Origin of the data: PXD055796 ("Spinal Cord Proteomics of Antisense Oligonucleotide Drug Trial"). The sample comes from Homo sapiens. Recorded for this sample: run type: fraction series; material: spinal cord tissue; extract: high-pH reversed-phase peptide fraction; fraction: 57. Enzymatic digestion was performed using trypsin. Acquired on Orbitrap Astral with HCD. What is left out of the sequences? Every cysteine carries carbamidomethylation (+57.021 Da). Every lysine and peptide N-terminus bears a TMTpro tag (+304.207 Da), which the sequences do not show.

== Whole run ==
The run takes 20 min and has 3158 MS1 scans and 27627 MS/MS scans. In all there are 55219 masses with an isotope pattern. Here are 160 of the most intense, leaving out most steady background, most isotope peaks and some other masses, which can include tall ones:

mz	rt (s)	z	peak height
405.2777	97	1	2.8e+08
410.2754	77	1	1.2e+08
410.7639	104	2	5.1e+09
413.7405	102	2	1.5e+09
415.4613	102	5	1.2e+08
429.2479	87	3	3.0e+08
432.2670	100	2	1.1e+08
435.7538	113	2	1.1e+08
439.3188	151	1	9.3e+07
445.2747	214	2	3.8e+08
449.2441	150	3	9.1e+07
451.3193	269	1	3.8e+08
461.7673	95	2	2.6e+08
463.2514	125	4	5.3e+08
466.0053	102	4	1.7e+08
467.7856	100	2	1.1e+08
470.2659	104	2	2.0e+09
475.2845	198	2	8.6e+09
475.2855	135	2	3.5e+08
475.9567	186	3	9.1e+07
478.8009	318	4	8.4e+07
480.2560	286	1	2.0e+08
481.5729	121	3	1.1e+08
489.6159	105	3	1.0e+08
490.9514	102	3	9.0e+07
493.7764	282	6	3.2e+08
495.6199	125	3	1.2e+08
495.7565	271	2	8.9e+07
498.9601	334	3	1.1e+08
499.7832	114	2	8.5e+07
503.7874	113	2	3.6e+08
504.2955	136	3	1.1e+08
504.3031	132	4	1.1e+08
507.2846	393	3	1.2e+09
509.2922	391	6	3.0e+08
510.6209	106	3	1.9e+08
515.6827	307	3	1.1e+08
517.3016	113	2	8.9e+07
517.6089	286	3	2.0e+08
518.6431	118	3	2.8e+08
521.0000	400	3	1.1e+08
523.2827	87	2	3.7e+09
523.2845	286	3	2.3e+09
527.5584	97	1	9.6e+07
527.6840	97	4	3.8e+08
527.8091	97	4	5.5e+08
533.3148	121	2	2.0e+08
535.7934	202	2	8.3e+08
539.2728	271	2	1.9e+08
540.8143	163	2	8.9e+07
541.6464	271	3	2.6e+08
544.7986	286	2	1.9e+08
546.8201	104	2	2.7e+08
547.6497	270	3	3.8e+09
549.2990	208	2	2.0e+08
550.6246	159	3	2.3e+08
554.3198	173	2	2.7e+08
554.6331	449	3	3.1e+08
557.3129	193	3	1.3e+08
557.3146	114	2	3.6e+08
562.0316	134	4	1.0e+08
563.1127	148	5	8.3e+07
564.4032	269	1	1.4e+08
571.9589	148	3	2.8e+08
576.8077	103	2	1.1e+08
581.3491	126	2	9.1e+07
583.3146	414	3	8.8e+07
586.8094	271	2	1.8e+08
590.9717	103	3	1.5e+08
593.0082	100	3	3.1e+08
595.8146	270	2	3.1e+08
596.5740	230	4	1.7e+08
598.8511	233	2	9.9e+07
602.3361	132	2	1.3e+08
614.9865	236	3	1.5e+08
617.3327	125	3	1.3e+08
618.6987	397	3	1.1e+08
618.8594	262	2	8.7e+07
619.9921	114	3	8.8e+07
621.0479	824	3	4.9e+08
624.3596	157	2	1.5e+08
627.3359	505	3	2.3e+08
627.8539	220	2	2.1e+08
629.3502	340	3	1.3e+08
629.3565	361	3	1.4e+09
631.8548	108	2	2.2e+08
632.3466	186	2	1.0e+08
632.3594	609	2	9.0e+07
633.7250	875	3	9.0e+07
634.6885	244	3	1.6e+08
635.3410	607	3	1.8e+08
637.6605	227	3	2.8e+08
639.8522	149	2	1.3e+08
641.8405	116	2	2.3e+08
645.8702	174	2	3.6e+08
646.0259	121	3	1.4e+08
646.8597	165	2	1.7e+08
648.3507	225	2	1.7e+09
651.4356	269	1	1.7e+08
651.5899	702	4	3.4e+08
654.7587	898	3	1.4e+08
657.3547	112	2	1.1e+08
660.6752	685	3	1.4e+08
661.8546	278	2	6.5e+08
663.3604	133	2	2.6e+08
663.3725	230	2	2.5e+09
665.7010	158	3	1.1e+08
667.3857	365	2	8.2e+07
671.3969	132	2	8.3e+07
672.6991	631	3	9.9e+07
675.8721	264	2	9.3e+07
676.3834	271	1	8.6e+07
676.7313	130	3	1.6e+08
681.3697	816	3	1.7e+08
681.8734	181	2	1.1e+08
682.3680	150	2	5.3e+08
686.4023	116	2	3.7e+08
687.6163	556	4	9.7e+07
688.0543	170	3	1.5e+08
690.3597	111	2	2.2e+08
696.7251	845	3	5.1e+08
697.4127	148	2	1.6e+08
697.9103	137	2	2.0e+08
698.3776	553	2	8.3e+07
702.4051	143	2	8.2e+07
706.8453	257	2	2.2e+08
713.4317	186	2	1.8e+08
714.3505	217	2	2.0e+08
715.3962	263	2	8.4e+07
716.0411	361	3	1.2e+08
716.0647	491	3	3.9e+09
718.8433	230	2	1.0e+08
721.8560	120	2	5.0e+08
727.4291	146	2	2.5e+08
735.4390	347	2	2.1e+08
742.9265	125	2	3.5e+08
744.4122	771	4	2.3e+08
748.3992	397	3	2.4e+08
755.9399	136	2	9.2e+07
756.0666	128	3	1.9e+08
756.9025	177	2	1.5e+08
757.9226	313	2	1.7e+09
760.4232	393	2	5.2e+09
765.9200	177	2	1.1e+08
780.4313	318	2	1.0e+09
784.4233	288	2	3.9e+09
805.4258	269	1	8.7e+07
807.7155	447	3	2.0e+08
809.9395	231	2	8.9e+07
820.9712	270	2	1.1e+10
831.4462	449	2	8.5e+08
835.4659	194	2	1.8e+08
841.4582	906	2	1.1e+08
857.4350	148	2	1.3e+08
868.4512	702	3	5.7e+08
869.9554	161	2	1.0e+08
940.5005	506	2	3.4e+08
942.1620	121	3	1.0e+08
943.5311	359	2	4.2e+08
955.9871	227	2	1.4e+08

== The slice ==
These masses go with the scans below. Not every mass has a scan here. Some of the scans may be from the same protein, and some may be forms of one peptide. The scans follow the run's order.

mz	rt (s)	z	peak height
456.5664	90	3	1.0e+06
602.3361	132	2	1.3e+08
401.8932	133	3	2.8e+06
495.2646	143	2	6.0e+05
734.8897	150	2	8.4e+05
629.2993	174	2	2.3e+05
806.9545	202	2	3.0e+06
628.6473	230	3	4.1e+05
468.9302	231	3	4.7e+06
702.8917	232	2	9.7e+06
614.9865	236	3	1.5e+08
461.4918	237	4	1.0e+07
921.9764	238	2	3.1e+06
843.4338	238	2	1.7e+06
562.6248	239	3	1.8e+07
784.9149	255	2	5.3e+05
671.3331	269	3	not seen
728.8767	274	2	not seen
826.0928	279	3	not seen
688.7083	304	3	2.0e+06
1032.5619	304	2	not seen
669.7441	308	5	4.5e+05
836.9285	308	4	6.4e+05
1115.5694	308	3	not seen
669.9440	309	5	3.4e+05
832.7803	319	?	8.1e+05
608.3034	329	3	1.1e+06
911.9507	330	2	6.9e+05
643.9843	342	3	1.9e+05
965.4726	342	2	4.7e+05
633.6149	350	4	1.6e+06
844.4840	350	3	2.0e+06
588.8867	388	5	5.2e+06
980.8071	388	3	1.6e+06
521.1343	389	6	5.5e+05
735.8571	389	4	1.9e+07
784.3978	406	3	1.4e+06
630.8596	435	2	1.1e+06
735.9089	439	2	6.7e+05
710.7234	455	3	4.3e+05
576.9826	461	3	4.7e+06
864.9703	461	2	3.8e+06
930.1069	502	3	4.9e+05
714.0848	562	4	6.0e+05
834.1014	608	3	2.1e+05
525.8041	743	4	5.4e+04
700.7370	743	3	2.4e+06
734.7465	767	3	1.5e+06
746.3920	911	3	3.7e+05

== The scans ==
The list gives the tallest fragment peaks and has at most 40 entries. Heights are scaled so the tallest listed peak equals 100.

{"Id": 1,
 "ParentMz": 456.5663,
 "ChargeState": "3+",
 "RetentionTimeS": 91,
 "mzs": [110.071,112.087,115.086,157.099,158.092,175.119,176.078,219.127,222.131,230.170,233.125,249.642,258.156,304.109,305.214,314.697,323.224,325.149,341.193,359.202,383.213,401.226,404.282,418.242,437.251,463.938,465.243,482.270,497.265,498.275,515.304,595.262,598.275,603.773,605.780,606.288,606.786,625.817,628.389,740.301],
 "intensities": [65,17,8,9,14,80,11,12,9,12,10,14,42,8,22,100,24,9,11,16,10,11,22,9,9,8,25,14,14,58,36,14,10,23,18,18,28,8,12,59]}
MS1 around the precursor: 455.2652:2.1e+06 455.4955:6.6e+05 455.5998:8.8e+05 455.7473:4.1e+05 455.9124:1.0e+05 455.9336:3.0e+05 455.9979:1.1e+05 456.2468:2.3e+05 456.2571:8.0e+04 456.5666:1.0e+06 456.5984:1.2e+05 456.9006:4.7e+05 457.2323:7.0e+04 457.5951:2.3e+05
Proposed peptides:
  CCDIPSRR [0.98]
Fragment annotation: 314.697 y(5) 2+; 175.119 y(1); 740.301 b(3); 498.275 y(4)-NH3; 258.156 y(4) 2+; 515.304 y(4); 465.243 b(1); 305.214 intact tag; 112.087 R-NH3 immonium; 158.092 y(1)-NH3; 249.642 y(4)-NH3 2+; 628.389 y(5); 341.193 int. PSR; 401.226 y(3)-NH3; 437.251 a(1)

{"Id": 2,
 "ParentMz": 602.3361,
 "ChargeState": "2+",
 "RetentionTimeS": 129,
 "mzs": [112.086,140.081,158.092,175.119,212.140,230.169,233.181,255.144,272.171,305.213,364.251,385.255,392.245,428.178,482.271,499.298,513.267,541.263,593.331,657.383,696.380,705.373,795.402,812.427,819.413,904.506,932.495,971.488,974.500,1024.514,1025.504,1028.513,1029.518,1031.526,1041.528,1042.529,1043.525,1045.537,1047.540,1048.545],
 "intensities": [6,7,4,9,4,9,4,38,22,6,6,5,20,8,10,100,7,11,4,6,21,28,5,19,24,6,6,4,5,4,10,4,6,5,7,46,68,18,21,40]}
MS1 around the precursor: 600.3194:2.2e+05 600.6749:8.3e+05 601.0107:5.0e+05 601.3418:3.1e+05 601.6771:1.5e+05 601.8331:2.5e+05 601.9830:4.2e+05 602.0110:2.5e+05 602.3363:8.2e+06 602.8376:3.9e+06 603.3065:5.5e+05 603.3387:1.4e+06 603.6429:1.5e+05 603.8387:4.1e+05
Proposed peptides:
  SPTDNLPR [0.99]
Fragment annotation: 499.298 y(4); 255.144 y(2)-NH3; 705.373 b(4); 819.413 b(5); 272.171 y(2); 392.245 b(1); 812.427 y(7); 541.263 int. PTDNL; 482.271 y(4)-NH3; 175.119 y(1); 428.178 int. PTDN; 112.086 R-NH3 immonium; 305.213 intact tag; 364.251 a(1); 904.506 a(6); 932.495 b(6); 385.255 y(3); 795.402 y(7)-NH3; 593.331 prec-H2O 2+; 158.092 y(1)-NH3

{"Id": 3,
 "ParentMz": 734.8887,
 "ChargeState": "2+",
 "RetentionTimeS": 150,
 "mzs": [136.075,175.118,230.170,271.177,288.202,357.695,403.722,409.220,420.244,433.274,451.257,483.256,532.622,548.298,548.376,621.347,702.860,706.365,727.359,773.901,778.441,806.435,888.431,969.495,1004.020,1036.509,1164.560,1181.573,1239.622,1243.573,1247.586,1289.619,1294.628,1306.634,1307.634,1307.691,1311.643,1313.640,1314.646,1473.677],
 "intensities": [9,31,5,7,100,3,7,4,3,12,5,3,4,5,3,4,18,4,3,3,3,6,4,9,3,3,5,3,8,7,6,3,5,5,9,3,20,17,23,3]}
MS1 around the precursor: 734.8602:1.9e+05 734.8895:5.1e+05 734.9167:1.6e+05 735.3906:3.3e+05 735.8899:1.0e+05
Proposed peptides:
  QSTNAYPDLR [0.99]
Fragment annotation: 288.202 y(2); 175.118 y(1); 433.274 b(1); 969.495 b(6); 136.075 Y immonium; 271.177 y(2)-NH3; 806.435 b(5); 1164.560 b(8)-NH3; 621.347 b(3); 1181.573 b(8); 483.256 y(4)-NH3; 778.441 a(5); 1036.509 y(9)

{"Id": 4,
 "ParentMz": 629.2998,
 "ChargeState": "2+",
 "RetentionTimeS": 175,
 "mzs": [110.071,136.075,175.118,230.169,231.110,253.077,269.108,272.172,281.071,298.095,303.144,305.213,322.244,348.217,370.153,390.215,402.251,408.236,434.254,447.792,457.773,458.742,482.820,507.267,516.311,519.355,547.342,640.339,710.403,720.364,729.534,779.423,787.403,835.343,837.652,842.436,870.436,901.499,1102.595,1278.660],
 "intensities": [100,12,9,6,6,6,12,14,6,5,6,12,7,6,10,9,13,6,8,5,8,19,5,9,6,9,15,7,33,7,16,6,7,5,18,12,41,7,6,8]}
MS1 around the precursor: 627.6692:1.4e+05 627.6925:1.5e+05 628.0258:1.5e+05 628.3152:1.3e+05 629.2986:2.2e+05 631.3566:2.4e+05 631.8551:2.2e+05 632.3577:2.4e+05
Proposed peptides:
  EIYCHMT [0.65]
Fragment annotation: 110.071 H immonium; 870.436 b(4); 710.403 b(3); 547.342 b(2); 269.108 int. HM; 842.436 a(4); 305.213 intact tag; 136.075 Y immonium; 370.153 y(3)-H2O; 519.355 a(2); 434.254 b(1); 298.095 int. CH

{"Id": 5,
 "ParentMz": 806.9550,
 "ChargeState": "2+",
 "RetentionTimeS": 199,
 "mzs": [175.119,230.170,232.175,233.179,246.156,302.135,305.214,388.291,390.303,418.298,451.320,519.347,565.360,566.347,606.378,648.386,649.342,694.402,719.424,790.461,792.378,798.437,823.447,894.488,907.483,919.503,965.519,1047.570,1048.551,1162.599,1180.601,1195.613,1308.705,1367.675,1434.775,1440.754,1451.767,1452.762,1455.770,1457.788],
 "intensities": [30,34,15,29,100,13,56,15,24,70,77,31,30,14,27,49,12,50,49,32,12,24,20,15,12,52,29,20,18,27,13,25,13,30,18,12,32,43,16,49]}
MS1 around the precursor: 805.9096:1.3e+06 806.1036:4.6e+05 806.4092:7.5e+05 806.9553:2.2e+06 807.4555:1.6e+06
Proposed peptides:
  LTEAAEQN[Deamidated]K [0.65]
  LTEAAEQ[Deamidated]NK [0.30]
Positional isomers that this scan does not fully resolve.
Fragment annotation, taking the likeliest candidate: 451.320 y(1); 418.298 b(1); 305.214 intact tag; 919.503 b(6); 694.402 y(3); 719.424 b(4); 648.386 b(3); 790.461 b(5); 519.347 b(2); 965.519 y(6); 1162.599 b(8); 1195.613 y(8); 390.303 a(1); 798.437 prec-NH3 2+; 1047.570 b(7); 823.447 y(4); 894.488 y(5); 566.347 y(2); 302.135 int. TEA

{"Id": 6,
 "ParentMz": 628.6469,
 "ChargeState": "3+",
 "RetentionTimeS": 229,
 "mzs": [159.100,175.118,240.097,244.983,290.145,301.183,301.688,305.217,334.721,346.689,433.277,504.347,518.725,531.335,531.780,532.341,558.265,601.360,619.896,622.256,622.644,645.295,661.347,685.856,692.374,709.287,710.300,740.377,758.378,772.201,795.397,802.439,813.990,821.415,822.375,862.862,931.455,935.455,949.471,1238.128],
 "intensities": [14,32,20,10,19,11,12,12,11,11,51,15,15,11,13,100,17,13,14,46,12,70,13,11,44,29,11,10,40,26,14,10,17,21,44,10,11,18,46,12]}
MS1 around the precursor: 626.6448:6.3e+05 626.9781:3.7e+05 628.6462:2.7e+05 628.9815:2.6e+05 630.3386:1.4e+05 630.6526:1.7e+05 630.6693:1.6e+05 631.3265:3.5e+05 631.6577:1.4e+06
Proposed peptides:
  QVCEQLISGQM[Oxidation]N[Deamidated]R [0.95]
Fragment annotation: 532.341 b(2); 645.295 y(6)-CH4SO; 433.277 b(1); 949.471 b(5); 622.256 y(5); 692.374 b(3); 822.375 y(7); 758.378 y(7)-CH4SO; 175.118 y(1); 709.287 y(6); 821.415 b(4); 290.145 y(2); 935.455 y(8); 558.265 y(5)-CH4SO; 504.347 a(2); 622.644 prec-H2O 3+; 931.455 b(5)-H2O

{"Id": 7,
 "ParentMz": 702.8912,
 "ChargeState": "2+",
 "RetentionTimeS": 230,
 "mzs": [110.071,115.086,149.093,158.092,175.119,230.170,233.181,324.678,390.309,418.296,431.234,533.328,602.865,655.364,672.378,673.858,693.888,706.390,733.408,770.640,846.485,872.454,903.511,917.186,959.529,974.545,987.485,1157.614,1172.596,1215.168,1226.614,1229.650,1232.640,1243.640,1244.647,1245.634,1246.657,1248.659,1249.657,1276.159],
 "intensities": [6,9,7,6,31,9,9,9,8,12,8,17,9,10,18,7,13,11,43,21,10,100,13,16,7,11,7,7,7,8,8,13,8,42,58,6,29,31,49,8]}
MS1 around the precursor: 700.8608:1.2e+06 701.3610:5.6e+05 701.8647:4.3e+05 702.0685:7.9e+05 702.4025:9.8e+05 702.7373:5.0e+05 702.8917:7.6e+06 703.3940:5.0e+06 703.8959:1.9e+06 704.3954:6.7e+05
Proposed peptides:
  LDAELGAQQR [0.99]
Fragment annotation: 872.454 y(8); 733.408 b(4); 175.119 y(1); 672.378 y(6); 533.328 b(2); 693.888 prec-H2O 2+; 903.511 b(6); 418.296 b(1); 974.545 b(7); 655.364 y(6)-NH3; 846.485 b(5); 390.309 a(1); 431.234 y(3); 987.485 y(9); 158.092 y(1)-NH3

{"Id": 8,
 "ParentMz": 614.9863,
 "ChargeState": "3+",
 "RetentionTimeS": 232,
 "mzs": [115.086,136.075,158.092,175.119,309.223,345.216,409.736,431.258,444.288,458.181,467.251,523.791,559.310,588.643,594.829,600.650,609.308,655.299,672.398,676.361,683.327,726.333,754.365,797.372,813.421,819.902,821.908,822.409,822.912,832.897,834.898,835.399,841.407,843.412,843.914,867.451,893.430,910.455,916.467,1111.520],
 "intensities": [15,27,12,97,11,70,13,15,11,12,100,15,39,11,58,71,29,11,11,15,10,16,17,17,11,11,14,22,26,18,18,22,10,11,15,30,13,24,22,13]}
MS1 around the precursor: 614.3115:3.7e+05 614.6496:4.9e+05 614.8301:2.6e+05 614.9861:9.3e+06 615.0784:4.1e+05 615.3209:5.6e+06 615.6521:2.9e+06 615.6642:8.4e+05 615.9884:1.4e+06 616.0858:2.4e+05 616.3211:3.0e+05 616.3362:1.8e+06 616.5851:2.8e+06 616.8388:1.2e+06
Proposed peptides:
  RLDEDLAAYCR[Deamidated]R [0.90]
Fragment annotation: 467.251 b(5) 2+; 175.119 y(1); 345.216 b(3) 2+; 594.829 b(8) 2+; 559.310 b(7) 2+; 609.308 prec-NH3 3+; 136.075 Y immonium; 910.455 y(7); 916.467 b(5)-NH3; 797.372 y(6); 726.333 y(5); 676.361 b(9) 2+; 523.791 b(6) 2+; 893.430 y(7)-NH3; 409.736 b(4) 2+; 158.092 y(1)-NH3; 672.398 b(3)-NH3; 655.299 y(4)

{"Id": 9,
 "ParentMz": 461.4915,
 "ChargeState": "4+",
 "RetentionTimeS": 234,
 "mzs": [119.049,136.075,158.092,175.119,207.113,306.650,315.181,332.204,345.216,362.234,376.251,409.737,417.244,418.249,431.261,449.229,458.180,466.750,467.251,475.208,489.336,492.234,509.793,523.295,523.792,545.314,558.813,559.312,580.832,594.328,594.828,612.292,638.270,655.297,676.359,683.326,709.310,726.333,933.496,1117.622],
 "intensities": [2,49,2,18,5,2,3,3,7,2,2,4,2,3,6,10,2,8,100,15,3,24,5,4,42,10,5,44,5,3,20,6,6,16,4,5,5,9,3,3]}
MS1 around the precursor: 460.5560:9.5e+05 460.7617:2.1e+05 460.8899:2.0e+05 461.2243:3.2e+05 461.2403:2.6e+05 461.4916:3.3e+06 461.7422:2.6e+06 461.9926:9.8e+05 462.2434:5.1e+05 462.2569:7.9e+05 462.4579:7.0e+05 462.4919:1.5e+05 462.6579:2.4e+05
The same neutral mass as scan 8, in a different charge state and at about the same time. Shared peaks include scan 8's b(5) 2+, b(6) 2+, b(7) 2+, b(8) 2+, b(9) 2+, y(1), y(4) and y(5).
Proposed peptides:
  RLDEDLAAYCR[Deamidated]R [0.90]
Fragment annotation: 467.251 b(5) 2+; 136.075 Y immonium; 559.312 b(7) 2+; 523.792 b(6) 2+; 492.234 y(3); 594.828 b(8) 2+; 175.119 y(1); 655.297 y(4); 475.208 y(3)-NH3; 726.333 y(5); 345.216 b(3) 2+; 638.270 y(4)-NH3; 709.310 y(5)-NH3; 676.359 b(9) 2+; 409.737 b(4) 2+; 332.204 y(2); 933.496 b(5); 1117.622 b(7); 158.092 y(1)-NH3

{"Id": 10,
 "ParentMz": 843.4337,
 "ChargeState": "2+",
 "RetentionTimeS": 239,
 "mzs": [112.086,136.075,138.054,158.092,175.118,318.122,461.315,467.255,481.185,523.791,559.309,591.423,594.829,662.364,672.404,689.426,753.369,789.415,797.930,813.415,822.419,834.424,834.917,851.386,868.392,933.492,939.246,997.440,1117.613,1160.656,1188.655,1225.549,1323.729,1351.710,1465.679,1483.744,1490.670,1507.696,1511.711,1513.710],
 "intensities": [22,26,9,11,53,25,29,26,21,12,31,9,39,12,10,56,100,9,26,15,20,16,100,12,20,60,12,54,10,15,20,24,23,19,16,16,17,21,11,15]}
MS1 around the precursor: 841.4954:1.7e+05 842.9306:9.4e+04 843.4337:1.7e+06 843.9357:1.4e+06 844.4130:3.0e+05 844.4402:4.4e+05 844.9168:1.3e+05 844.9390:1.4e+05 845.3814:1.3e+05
Relative to scan 9, the neutral mass is about 157.08 Da lighter. The peaks in common include scan 9's b(5), b(5) 2+, b(6) 2+, b(7), b(7) 2+, b(8) 2+ and y(1).
Proposed peptides:
  RLDEDLAAYCR [0.99]
Fragment annotation: 834.917 prec-NH3 2+; 753.369 y(6); 933.492 b(5); 689.426 b(3); 997.440 y(8); 175.118 y(1); 594.829 b(8) 2+; 559.309 b(7) 2+; 461.315 b(1); 467.255 b(5) 2+; 136.075 Y immonium; 318.122 y(2)-NH3; 1225.549 y(10); 112.086 R-NH3 immonium; 481.185 y(3)-NH3; 1188.655 b(8); 868.392 y(7); 1351.710 b(9); 834.424 prec-H2O 2+; 1160.656 a(8); 523.791 b(6) 2+; 158.092 y(1)-NH3; 672.404 b(3)-NH3; 1117.613 b(7)

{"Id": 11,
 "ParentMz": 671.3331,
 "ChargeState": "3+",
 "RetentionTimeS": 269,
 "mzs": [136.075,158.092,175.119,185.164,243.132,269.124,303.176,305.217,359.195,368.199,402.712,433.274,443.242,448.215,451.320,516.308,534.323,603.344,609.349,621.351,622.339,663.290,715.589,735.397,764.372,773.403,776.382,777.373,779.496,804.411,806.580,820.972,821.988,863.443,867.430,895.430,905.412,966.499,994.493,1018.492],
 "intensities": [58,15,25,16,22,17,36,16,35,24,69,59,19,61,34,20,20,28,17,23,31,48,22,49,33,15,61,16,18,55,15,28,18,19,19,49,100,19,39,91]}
Proposed peptides:
  QTSNCVLEICAEQR [0.99]
Fragment annotation: 905.412 y(7); 1018.492 y(8); 776.382 y(6); 433.274 b(1); 895.430 b(5); 735.397 b(4); 663.290 y(5); 994.493 b(6); 303.176 y(2); 603.344 b(3)-H2O; 175.119 y(1); 621.351 b(3); 243.132 int. LE; 516.308 b(2)-H2O; 534.323 b(2); 867.430 a(5); 966.499 a(6); 305.217 intact tag; 158.092 y(1)-NH3

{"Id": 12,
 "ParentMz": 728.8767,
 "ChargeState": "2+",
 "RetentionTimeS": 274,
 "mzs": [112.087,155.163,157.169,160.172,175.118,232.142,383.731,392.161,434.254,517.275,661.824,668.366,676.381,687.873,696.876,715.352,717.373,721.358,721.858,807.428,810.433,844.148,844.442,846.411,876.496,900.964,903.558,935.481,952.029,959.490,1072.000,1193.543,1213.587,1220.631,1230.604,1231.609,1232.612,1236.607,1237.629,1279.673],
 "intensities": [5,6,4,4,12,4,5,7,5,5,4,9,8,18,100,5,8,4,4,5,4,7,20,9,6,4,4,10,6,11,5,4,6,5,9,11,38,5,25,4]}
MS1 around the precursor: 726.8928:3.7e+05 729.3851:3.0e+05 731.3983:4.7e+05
Proposed peptides:
  ELEMQISM[Oxidation]R [0.90]
Fragment annotation: 696.876 prec-CH4SO 2+; 175.118 y(1); 959.490 y(8)-CH4SO; 935.481 b(5); 846.411 y(7)-CH4SO; 676.381 b(3); 717.373 y(6)-CH4SO; 392.161 y(3)-NH3; 807.428 b(4); 434.254 b(1); 112.087 R-NH3 immonium

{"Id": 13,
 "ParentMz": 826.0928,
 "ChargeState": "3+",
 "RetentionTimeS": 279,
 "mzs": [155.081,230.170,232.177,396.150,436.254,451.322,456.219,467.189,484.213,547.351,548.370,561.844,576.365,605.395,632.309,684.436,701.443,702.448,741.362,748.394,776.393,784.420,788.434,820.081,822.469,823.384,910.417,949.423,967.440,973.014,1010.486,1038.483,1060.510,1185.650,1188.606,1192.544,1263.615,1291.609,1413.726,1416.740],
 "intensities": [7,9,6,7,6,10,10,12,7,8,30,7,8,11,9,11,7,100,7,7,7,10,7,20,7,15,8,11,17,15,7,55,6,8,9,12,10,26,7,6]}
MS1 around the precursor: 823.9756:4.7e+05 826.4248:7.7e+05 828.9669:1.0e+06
Proposed peptides:
  MEEESGAPGVPSGNGAPGPK [0.99]
Fragment annotation: 702.448 y(4); 1038.483 b(7); 548.370 y(2); 1291.609 b(10); 820.081 prec-H2O 3+; 967.440 b(6); 823.384 b(4); 1192.544 b(9); 949.423 b(6)-H2O; 605.395 y(3); 684.436 y(4)-H2O; 451.322 y(1); 1263.615 a(10); 910.417 b(5); 1185.650 y(10); 484.213 int. PSGNGA; 1010.486 a(7); 155.081 int. PG; 436.254 b(1)

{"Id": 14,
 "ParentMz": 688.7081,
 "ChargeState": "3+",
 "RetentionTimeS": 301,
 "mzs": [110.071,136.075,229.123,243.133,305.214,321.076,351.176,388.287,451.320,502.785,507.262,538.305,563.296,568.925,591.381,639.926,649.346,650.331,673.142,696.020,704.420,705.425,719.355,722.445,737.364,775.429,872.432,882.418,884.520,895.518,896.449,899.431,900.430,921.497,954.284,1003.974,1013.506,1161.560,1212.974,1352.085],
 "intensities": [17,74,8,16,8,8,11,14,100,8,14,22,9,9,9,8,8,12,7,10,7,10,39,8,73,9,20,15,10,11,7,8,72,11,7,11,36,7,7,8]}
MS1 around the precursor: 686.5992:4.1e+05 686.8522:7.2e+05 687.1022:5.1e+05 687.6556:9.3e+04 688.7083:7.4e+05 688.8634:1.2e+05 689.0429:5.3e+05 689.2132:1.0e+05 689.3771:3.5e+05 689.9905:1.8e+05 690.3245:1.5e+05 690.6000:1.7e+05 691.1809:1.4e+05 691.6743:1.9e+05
Proposed peptides:
  EESSYILESNR[Deamidated]K [0.90]
Fragment annotation: 451.320 y(1); 136.075 Y immonium; 737.364 b(4); 900.430 b(5); 719.355 b(4)-H2O; 1013.506 b(6); 872.432 a(5); 243.133 int. LE; 882.418 b(5)-H2O; 650.331 b(3); 921.497 y(5)-NH3; 705.425 y(3)-NH3; 591.381 y(2)-NH3; 563.296 b(2); 305.214 intact tag; 722.445 y(3)

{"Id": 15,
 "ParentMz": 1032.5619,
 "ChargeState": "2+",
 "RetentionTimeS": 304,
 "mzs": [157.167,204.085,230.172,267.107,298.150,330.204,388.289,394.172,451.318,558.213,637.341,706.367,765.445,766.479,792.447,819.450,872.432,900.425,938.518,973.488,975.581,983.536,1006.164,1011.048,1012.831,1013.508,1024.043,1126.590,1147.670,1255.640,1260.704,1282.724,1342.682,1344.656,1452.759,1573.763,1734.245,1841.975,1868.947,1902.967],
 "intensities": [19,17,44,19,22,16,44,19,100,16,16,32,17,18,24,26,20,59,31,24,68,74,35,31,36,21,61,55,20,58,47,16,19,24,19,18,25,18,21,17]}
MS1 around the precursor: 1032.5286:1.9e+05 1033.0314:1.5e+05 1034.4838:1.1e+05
Same neutral mass as scan 14, at another charge and at about the same time. A modification may sit on another residue here, which would move the fragments between the two sites. Recurring here: scan 14's b(5), b(6) and y(1).
Proposed peptides:
  EESSYILESN[Deamidated]RK [0.85]
Fragment annotation: 451.318 y(1); 1024.043 prec-NH3 2+; 900.425 b(5); 1255.640 b(8); 1126.590 b(7); 938.518 y(5); 792.447 y(4)-NH3; 1013.508 b(6); 872.432 a(5); 1147.670 y(7)-NH3

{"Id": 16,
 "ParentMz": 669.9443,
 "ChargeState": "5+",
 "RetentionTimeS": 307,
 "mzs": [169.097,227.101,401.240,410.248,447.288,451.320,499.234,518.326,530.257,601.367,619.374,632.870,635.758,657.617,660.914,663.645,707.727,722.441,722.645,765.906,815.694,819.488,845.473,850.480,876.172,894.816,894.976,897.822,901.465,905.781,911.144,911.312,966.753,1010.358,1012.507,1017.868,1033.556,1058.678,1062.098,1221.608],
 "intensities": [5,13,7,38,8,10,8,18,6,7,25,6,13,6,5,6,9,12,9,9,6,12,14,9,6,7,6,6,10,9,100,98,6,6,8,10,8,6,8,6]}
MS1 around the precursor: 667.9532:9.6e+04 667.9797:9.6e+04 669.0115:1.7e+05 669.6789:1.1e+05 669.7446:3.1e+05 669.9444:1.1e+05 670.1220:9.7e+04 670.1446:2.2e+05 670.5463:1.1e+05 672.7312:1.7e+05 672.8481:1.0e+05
Proposed peptides:
  AAATPEPAMAQPDSTAPEGATGQAPPSSK with an M+1 precursor [0.90]
Fragment annotation: 410.248 y(5) 2+; 619.374 b(4); 518.326 b(3); 845.473 b(6); 722.441 y(4); 819.488 y(5); 451.320 y(1); 765.906 y(13) 2+; 447.288 b(2); 499.234 int. PAMAQ; 401.240 y(5)-H2O 2+; 601.367 b(4)-H2O

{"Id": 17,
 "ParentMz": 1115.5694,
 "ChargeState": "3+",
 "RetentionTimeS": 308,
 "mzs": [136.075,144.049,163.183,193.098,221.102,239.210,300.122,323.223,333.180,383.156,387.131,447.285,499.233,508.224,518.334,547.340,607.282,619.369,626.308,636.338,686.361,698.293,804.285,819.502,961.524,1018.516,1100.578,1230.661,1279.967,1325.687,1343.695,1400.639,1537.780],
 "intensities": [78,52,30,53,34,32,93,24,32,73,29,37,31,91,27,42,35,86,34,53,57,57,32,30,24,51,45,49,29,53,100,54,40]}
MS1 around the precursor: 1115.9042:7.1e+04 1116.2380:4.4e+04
Proposed peptides:
  AAATPEPAMAQPDSTAPEGATGQAPPSSK [0.60]
Fragment annotation: 1343.695 b(11); 300.122 int. PDS; 619.369 b(4); 1325.687 b(11)-H2O; 1230.661 y(10)-NH3; 1537.780 b(13)-H2O; 447.285 b(2); 499.233 int. PAMAQ; 819.502 y(5); 518.334 b(3)

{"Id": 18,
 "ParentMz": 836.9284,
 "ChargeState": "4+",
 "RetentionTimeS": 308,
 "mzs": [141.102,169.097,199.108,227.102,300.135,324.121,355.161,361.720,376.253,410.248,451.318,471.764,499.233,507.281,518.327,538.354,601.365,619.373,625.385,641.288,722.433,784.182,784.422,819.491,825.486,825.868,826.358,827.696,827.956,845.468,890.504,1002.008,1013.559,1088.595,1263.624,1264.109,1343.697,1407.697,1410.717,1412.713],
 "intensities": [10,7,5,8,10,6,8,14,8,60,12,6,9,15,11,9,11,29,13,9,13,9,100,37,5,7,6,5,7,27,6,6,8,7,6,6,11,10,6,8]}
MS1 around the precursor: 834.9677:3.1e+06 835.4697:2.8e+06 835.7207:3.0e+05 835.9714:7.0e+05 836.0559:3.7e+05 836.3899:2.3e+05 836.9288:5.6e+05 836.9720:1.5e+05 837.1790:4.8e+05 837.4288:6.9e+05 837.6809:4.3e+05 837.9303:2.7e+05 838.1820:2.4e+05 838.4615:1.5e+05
Proposed peptides:
  AAATPEPAMAQPDSTAPEGATGQAPPSSK [0.90]
Fragment annotation: 410.248 y(5) 2+; 819.491 y(5); 619.373 b(4); 845.468 b(6); 361.720 y(4) 2+; 625.385 y(3); 722.433 y(4); 451.318 y(1); 518.327 b(3); 1343.697 b(11); 601.365 b(4)-H2O; 141.102 int. PA-CO; 300.135 int. PAM; 538.354 y(2); 499.233 int. PAMAQ; 1013.559 b(8); 227.102 int. PE; 355.161 int. APEG; 376.253 b(1); 169.097 int. PA; 199.108 int. TP

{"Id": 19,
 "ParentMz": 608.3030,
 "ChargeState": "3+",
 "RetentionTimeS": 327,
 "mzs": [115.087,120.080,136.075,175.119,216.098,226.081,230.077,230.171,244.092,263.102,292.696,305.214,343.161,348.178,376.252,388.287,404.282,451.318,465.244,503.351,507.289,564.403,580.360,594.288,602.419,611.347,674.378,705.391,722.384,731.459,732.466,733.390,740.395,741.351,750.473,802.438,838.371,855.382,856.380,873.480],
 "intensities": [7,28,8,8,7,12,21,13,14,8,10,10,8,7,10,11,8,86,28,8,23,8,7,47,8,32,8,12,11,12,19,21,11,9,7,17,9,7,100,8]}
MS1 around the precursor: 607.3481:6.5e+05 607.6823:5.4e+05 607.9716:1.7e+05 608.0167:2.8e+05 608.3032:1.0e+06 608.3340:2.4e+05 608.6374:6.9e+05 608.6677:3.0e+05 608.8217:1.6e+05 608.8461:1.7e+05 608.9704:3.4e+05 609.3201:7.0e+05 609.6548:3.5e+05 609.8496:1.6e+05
Proposed peptides:
  CEFDINECK [0.99]
Fragment annotation: 856.380 b(4); 451.318 y(1); 594.288 b(2); 611.347 y(2); 120.080 F immonium; 465.244 b(1); 244.092 int. NE; 226.081 int. NE-H2O; 740.395 y(3); 722.384 y(3)-H2O; 305.214 intact tag; 741.351 b(3); 838.371 b(4)-H2O; 343.161 int. DIN; 263.102 int. FD; 216.098 int. NE-CO

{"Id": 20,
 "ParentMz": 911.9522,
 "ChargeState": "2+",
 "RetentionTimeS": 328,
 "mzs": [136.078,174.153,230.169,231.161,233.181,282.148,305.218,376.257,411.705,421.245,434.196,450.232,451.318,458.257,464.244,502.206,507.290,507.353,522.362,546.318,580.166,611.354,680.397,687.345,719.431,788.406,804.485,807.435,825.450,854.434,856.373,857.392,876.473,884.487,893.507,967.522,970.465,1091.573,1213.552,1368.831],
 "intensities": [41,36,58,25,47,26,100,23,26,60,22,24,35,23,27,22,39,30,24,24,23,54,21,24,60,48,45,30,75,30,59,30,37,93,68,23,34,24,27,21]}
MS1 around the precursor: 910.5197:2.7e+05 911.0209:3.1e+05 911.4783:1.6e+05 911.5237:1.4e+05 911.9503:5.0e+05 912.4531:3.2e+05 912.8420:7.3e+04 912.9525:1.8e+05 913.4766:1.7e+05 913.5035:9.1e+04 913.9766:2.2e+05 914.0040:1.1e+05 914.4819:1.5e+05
Same neutral mass as scan 19, at another charge and at about the same time. Recurring here: that scan's b(4), y(1) and y(2).
Proposed peptides:
  CEFDINECK [0.90]
Fragment annotation: 856.373 b(4); 611.354 y(2); 451.318 y(1); 854.434 y(4); 967.522 y(5)

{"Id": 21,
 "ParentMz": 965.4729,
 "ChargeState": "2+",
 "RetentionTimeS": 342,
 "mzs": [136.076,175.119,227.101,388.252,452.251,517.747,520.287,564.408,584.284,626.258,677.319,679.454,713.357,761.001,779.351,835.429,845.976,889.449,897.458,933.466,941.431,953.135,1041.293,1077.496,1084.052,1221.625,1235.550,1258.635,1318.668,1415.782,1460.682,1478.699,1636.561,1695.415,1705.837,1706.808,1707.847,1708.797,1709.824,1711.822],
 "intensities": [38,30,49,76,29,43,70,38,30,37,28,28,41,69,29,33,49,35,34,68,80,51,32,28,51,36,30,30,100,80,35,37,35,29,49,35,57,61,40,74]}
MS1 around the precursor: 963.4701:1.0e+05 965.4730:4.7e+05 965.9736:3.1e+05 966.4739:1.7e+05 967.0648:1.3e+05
Proposed peptides:
  M[Oxidation]CPGLSEAPELYSR [0.90]
Fragment annotation: 1318.668 y(12); 520.287 y(4)-H2O; 517.747 y(9)-NH3 2+; 136.076 Y immonium; 1478.699 y(13); 1221.625 y(11); 1460.682 y(13)-H2O; 835.429 y(7); 584.284 a(2); 175.119 y(1); 452.251 b(1); 1077.496 b(7)-H2O

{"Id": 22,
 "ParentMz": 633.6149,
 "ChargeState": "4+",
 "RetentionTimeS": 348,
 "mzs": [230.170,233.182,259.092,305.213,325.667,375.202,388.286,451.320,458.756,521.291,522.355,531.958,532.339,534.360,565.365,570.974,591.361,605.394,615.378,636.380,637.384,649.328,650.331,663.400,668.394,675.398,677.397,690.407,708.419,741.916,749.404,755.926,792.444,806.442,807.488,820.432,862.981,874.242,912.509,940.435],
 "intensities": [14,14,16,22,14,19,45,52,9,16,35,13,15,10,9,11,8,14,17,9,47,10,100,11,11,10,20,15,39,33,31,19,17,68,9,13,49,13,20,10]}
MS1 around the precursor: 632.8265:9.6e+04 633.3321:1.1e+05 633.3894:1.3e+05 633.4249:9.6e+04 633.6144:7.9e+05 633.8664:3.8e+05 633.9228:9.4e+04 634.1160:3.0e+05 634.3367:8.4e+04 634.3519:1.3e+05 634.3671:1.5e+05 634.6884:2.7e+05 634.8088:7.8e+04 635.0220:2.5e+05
Proposed peptides:
  SEEVATKEELVADAK [0.99]
Fragment annotation: 650.331 b(3); 806.442 b(9) 2+; 451.320 y(1); 862.981 b(10) 2+; 637.384 y(3); 708.419 y(4); 522.355 y(2); 741.916 b(8) 2+; 749.404 b(4); 305.213 intact tag; 912.509 b(11) 2+; 677.397 b(7) 2+; 792.444 a(5); 521.291 b(2); 259.092 int. EE; 690.407 y(4)-H2O; 605.394 int. ATK; 820.432 b(5); 663.400 int. TKE; 668.394 b(7)-H2O 2+; 534.360 int. TK; 807.488 y(5)

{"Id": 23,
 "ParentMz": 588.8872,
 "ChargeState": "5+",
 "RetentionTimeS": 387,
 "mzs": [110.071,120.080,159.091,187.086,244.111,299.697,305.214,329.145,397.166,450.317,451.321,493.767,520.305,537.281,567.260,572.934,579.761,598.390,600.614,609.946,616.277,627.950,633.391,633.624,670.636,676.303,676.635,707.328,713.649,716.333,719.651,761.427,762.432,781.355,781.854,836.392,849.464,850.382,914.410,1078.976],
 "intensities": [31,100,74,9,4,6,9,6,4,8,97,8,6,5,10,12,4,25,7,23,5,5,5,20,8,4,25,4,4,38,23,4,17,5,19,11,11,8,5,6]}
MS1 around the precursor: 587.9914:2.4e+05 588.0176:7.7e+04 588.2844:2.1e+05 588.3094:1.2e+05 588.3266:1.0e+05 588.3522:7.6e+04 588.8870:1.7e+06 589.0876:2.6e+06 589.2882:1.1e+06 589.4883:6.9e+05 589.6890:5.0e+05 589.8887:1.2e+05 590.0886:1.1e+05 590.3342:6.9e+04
Proposed peptides:
  SQLESHSDQN[Deamidated]MHQAEEWFK [0.85]
  SQLESHSDQ[Deamidated]NMHQAEEWFK [0.10]
Positional isomers that this scan does not fully resolve.
Fragment annotation, taking the likeliest candidate: 120.080 F immonium; 451.321 y(1); 159.091 W immonium; 716.333 b(10) 2+; 110.071 H immonium; 598.390 y(2); 676.635 b(15) 3+; 719.651 b(16) 3+; 609.946 b(13) 3+; 633.624 b(14) 3+; 781.854 b(11) 2+; 762.432 b(4); 849.464 b(5); 567.260 b(12) 3+; 305.214 intact tag; 850.382 b(12) 2+; 493.767 b(6) 2+; 1078.976 b(16) 2+; 329.145 int. QAE; 299.697 y(2) 2+; 520.305 b(2); 633.391 b(3); 914.410 b(13) 2+; 537.281 b(7) 2+; 707.328 b(10)-H2O 2+; 397.166 int. MHQ

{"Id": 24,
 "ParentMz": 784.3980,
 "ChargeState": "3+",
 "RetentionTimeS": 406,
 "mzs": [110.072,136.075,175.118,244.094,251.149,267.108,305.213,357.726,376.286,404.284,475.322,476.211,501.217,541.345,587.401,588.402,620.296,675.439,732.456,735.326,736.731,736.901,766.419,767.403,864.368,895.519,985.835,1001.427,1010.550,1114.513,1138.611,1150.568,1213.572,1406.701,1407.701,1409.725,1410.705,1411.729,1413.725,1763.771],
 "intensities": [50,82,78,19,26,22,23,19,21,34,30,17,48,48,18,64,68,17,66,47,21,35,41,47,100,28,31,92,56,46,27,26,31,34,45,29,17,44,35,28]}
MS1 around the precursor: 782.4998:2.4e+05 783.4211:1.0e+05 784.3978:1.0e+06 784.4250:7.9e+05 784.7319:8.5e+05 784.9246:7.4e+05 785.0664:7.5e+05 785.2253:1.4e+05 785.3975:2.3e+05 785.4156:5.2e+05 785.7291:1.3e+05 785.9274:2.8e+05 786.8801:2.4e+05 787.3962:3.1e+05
Proposed peptides:
  VALSGYDQVLHEDETTNR [0.99]
Fragment annotation: 864.368 y(7); 1001.427 y(8); 136.075 Y immonium; 175.118 y(1); 620.296 y(5); 732.456 b(5); 588.402 b(3); 1010.550 b(7); 110.072 H immonium; 501.217 y(8) 2+; 735.326 y(6); 1114.513 y(9); 404.284 b(1); 1213.572 y(10); 475.322 b(2); 895.519 b(6); 1763.771 y(15); 1138.611 b(8); 251.149 int. LH; 305.213 intact tag; 267.108 int. HE; 376.286 a(1); 244.094 int. DQ; 675.439 b(4)

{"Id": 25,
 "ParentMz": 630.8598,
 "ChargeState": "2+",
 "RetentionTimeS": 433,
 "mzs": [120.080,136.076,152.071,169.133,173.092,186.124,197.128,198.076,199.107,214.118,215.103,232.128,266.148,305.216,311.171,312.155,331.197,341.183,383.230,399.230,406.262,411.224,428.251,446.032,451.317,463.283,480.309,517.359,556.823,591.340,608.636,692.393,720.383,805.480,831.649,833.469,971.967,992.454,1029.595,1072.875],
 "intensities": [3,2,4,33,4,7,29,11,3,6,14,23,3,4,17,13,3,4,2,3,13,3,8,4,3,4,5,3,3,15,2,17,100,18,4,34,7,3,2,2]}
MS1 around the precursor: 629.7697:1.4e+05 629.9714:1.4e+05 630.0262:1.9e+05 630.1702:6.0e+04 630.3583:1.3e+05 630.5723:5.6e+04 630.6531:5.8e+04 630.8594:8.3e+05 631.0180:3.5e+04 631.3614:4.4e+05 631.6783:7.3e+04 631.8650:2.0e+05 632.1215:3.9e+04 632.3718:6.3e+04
Proposed peptides:
  TGQEIPVNV [0.99]
Fragment annotation: 720.383 b(4); 833.469 b(5); 169.133 int. PV-CO; 197.128 int. PV; 232.128 y(2); 311.171 int. PVN; 692.393 a(4); 591.340 b(3); 215.103 y(2)-NH3; 406.262 b(1); 428.251 y(4); 214.118 y(2)-H2O; 305.216 intact tag; 463.283 b(2); 331.197 y(3); 411.224 y(4)-NH3; 1029.595 b(7)

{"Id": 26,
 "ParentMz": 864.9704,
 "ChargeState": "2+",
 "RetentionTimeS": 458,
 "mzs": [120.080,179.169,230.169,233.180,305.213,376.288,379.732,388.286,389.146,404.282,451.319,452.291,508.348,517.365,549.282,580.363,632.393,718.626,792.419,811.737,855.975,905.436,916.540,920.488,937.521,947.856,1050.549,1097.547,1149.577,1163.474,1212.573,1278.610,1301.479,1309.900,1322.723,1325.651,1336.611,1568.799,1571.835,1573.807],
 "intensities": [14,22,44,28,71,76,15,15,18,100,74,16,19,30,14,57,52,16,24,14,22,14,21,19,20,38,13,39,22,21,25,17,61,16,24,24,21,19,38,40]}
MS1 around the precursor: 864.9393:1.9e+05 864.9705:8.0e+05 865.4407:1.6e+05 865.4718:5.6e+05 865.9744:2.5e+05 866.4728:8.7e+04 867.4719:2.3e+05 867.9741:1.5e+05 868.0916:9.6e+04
Proposed peptides:
  VIDCLEDEK [0.99]
Fragment annotation: 404.282 b(1); 376.288 a(1); 451.319 y(1); 305.213 intact tag; 580.363 y(2); 632.393 b(3); 1097.547 y(6); 517.365 b(2); 1212.573 y(7); 1325.651 y(8); 792.419 b(4); 1149.577 b(7); 937.521 y(5); 920.488 y(5)-NH3; 389.146 int. IDC; 1278.610 b(8); 549.282 y(6) 2+

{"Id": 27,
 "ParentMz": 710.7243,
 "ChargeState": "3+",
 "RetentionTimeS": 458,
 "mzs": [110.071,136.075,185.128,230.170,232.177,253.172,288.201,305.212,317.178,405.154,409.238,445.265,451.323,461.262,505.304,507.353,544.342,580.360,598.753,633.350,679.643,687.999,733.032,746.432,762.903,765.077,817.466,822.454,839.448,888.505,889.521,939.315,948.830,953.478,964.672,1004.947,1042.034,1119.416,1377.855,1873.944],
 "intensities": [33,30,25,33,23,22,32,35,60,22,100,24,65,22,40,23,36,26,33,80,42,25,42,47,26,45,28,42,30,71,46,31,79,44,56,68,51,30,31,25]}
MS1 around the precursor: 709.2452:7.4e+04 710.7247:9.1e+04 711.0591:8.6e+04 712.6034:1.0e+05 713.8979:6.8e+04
Proposed peptides:
  EAQLAALQYEEEK [0.99]
Fragment annotation: 633.350 b(3); 888.505 b(6); 451.323 y(1); 746.432 b(4); 305.212 intact tag; 136.075 Y immonium; 817.466 b(5); 580.360 y(2)

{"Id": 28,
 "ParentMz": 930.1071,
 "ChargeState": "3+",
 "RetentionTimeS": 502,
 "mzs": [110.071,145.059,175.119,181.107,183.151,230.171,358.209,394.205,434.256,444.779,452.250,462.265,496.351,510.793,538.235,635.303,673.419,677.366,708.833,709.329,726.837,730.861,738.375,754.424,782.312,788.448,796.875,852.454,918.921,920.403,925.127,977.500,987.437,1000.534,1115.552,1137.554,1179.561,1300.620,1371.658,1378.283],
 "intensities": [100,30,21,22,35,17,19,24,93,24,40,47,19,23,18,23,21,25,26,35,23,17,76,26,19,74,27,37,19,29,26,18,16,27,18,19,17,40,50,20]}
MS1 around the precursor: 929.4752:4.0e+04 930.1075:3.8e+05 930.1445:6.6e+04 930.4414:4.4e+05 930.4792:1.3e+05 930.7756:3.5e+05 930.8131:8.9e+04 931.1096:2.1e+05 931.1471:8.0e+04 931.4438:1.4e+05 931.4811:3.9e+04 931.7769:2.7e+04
Proposed peptides:
  M[Oxidation]IATDPDDTHAYNVADFESLSR [0.90]
Fragment annotation: 110.071 H immonium; 738.375 y(6); 788.448 b(5)-CH4SO; 1371.658 y(12); 462.265 y(4); 1300.620 y(11); 452.250 b(1); 852.454 b(5); 709.329 b(10) 2+; 920.403 y(16) 2+; 1000.534 b(7)-CH4SO; 796.875 y(14)-NH3 2+; 175.119 y(1); 673.419 b(4)-CH4SO; 1137.554 y(10); 358.209 y(3)-NH3; 1115.552 b(8)-CH4SO; 1179.561 b(8)

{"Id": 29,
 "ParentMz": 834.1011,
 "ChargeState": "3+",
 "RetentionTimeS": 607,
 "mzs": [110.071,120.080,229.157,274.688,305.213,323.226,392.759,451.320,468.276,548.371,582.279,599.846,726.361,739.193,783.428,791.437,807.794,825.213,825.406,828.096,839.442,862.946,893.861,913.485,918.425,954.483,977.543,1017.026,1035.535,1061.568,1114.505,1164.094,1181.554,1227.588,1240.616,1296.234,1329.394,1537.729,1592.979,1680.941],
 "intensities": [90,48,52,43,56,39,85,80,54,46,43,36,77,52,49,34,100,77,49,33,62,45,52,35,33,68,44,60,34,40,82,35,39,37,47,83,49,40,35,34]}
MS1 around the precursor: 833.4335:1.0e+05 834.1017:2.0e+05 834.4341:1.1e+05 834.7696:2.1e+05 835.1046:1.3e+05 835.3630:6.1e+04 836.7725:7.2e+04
Proposed peptides:
  YEEIDCLINDEHTIK [0.99]
Fragment annotation: 110.071 H immonium; 392.759 y(4)-H2O 2+; 1114.505 b(6); 451.320 y(1); 726.361 b(3); 954.483 b(5); 839.442 b(4); 305.213 intact tag; 468.276 b(1); 1227.588 b(7); 828.096 prec-H2O 3+; 918.425 b(12) 2+

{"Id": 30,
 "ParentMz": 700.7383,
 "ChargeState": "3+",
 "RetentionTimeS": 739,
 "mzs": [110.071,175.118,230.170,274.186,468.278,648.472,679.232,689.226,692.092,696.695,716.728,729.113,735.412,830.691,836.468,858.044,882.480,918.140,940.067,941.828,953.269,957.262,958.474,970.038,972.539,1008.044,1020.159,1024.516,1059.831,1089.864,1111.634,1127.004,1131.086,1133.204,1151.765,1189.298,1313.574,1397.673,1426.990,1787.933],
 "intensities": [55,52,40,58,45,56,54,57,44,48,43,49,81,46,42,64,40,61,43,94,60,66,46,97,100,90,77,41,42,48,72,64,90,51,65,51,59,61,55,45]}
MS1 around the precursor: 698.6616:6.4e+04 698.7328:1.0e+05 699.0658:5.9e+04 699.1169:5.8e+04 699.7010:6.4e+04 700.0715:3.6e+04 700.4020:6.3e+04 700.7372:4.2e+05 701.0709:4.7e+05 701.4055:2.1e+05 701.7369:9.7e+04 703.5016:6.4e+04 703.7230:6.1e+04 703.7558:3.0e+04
Proposed peptides:
  WMLTLAKNMEVR [0.90]
Fragment annotation: 735.412 b(3); 274.186 y(2); 175.118 y(1); 836.468 b(4)

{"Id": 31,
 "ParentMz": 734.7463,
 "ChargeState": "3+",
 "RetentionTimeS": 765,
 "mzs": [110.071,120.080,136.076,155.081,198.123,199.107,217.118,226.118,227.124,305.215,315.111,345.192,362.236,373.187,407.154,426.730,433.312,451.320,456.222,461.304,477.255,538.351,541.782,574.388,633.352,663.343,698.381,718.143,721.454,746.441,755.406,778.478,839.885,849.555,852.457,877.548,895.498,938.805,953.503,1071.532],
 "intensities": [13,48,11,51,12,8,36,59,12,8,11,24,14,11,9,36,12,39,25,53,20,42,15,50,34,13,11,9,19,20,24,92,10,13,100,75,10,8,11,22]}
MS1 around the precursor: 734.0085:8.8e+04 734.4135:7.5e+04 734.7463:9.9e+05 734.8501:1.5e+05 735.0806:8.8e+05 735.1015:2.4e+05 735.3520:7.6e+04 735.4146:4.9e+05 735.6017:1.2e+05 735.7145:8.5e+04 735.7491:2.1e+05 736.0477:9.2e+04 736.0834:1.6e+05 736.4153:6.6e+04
Proposed peptides:
  GVLFGVPGAFTPGCSK [0.99]
Fragment annotation: 852.457 y(5); 778.478 b(5); 877.548 b(6); 226.118 int. PGA; 461.304 b(2); 155.081 int. PG; 574.388 b(3); 120.080 F immonium; 538.351 y(2); 451.320 y(1); 426.730 y(5) 2+; 755.406 y(4); 477.255 y(6) 2+; 721.454 b(4); 541.782 y(7)-H2O 2+; 362.236 b(1); 849.555 a(6); 663.343 y(10) 2+; 433.312 a(2); 227.124 int. PGA isotope; 373.187 int. PGAF; 953.503 y(6); 315.111 int. PGC; 698.381 y(3); 199.107 int. TP; 305.215 intact tag

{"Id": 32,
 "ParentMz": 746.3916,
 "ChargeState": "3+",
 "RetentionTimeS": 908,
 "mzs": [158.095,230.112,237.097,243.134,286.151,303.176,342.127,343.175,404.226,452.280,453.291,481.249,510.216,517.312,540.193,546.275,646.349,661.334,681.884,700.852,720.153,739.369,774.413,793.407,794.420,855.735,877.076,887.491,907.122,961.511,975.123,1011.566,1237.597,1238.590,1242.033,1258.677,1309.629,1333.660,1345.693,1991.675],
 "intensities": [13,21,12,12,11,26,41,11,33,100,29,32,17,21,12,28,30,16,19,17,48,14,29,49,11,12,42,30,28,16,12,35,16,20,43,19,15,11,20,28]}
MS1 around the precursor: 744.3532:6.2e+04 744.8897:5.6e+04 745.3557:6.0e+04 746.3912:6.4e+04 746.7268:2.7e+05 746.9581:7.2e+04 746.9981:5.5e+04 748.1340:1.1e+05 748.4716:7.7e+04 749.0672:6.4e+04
Proposed peptides:
  FPEDVSEELIQEITQR [0.99]
Fragment annotation: 452.280 b(1); 793.407 b(4); 404.226 y(3); 646.349 y(5); 887.491 y(7); 774.413 y(6); 303.176 y(2); 230.112 int. TQ; 517.312 y(4); 1238.590 b(8) isotope; 1345.693 y(11); 1258.677 y(10); 961.511 b(6)-H2O; 1237.597 b(8); 158.095 y(1)-NH3; 243.134 int. EL; 286.151 y(2)-NH3

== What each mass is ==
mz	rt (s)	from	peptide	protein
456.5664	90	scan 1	CCDIPSRR	COL12A1
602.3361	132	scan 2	SPTDNLPR	CNP
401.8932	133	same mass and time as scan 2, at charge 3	SPTDNLPR	CNP
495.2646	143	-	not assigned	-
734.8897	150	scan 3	QSTNAYPDLR	PROS1
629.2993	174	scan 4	EIYCHMT (uncertain)	GNAO1, if the peptide is right
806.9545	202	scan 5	LTEAAEQN[Deamidated]K (site uncertain)	NEFM
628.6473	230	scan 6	QVCEQLISGQM[Oxidation]N[Deamidated]R	COL12A1
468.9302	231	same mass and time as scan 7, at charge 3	LDAELGAQQR	SYNM
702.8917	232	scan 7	LDAELGAQQR	SYNM
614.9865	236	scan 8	RLDEDLAAYCR[Deamidated]R	CNP
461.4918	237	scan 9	RLDEDLAAYCR[Deamidated]R	CNP
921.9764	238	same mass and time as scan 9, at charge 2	RLDEDLAAYCR[Deamidated]R	CNP
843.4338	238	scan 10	RLDEDLAAYCR	CNP
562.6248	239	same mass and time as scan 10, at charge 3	RLDEDLAAYCR	CNP
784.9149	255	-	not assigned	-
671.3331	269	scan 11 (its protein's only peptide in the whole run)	QTSNCVLEICAEQR	NCKAP1L (rests on one peptide)
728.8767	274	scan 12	ELEMQISM[Oxidation]R	RUFY3
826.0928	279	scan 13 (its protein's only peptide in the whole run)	MEEESGAPGVPSGNGAPGPK	HNRNPM (rests on one peptide)
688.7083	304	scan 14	EESSYILESNR[Deamidated]K	RUFY3
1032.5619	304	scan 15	EESSYILESN[Deamidated]RK	RUFY3
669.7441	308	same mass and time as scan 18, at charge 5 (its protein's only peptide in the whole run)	AAATPEPAMAQPDSTAPEGATGQAPPSSK	CAMKV (rests on one peptide)
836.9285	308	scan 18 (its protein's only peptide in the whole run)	AAATPEPAMAQPDSTAPEGATGQAPPSSK	CAMKV (rests on one peptide)
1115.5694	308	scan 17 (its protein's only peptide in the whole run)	AAATPEPAMAQPDSTAPEGATGQAPPSSK (uncertain)	CAMKV, if the peptide is right (rests on one peptide)
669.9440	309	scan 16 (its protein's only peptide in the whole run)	AAATPEPAMAQPDSTAPEGATGQAPPSSK with an M+1 precursor	CAMKV (rests on one peptide)
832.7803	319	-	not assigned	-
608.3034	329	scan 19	CEFDINECK	PROS1
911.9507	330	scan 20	CEFDINECK	PROS1
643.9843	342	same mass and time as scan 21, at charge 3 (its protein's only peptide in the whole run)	M[Oxidation]CPGLSEAPELYSR	MRGPRF (rests on one peptide)
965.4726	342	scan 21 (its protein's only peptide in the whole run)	M[Oxidation]CPGLSEAPELYSR	MRGPRF (rests on one peptide)
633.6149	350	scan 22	SEEVATKEELVADAK	NEFM
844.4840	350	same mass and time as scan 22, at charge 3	SEEVATKEELVADAK	NEFM
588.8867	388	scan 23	SQLESHSDQN[Deamidated]MHQAEEWFK (site uncertain)	NEFM
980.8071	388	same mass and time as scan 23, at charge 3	SQLESHSDQN[Deamidated]MHQAEEWFK (site uncertain)	NEFM
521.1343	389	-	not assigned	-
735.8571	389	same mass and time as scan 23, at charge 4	SQLESHSDQN[Deamidated]MHQAEEWFK (site uncertain)	NEFM
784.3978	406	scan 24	VALSGYDQVLHEDETTNR	GNAO1
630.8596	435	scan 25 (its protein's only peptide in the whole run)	TGQEIPVNV	CNDP2 (rests on one peptide)
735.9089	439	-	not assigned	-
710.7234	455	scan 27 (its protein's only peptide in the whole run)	EAQLAALQYEEEK	LRCH3 (rests on one peptide)
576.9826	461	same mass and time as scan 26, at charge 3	VIDCLEDEK	SYNM
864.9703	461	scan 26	VIDCLEDEK	SYNM
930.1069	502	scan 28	M[Oxidation]IATDPDDTHAYNVADFESLSR	COL12A1
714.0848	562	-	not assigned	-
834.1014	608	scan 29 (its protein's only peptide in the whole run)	YEEIDCLINDEHTIK	GLCE (rests on one peptide)
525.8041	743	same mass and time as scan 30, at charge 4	WMLTLAKNMEVR	CNP
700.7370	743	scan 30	WMLTLAKNMEVR	CNP
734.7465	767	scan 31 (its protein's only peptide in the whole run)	GVLFGVPGAFTPGCSK	PRDX5 (rests on one peptide)
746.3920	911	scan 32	FPEDVSEELIQEITQR	RDX

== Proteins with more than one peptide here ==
- Scans 1, 6 and 28: 3 peptides of Collagen alpha-1(XII) chain (COL12A1, Q99715). These scans cover residues 1345-1366, 2720-2727 and 2910-2922 of its 3063 residues.
- Scans 2, 8, 9, 10 and 30: 4 peptides of 2',3'-cyclic-nucleotide 3'-phosphodiesterase (CNP, P09543). These scans cover residues 102-113, 318-325 and 380-391 of its 421 residues.
- Scans 3, 19 and 20: 2 peptides of Vitamin K-dependent protein S (PROS1, P07225). These scans cover residues 102-111 and 154-162 of its 676 residues.
- Scans 5, 22 and 23: 3 peptides of Neurofilament medium polypeptide (NEFM, P07197). These scans cover residues 275-293, 299-307 and 592-606 of its 916 residues.
- Scans 7 and 26: 2 peptides of Synemin (SYNM, O15061). These scans cover residues 109-118 and 272-280 of its 1565 residues.
- Scans 12, 14 and 15: 2 peptides of Protein RUFY3 (RUFY3, Q7L099). These scans cover residues 318-329 and 362-370 of its 469 residues.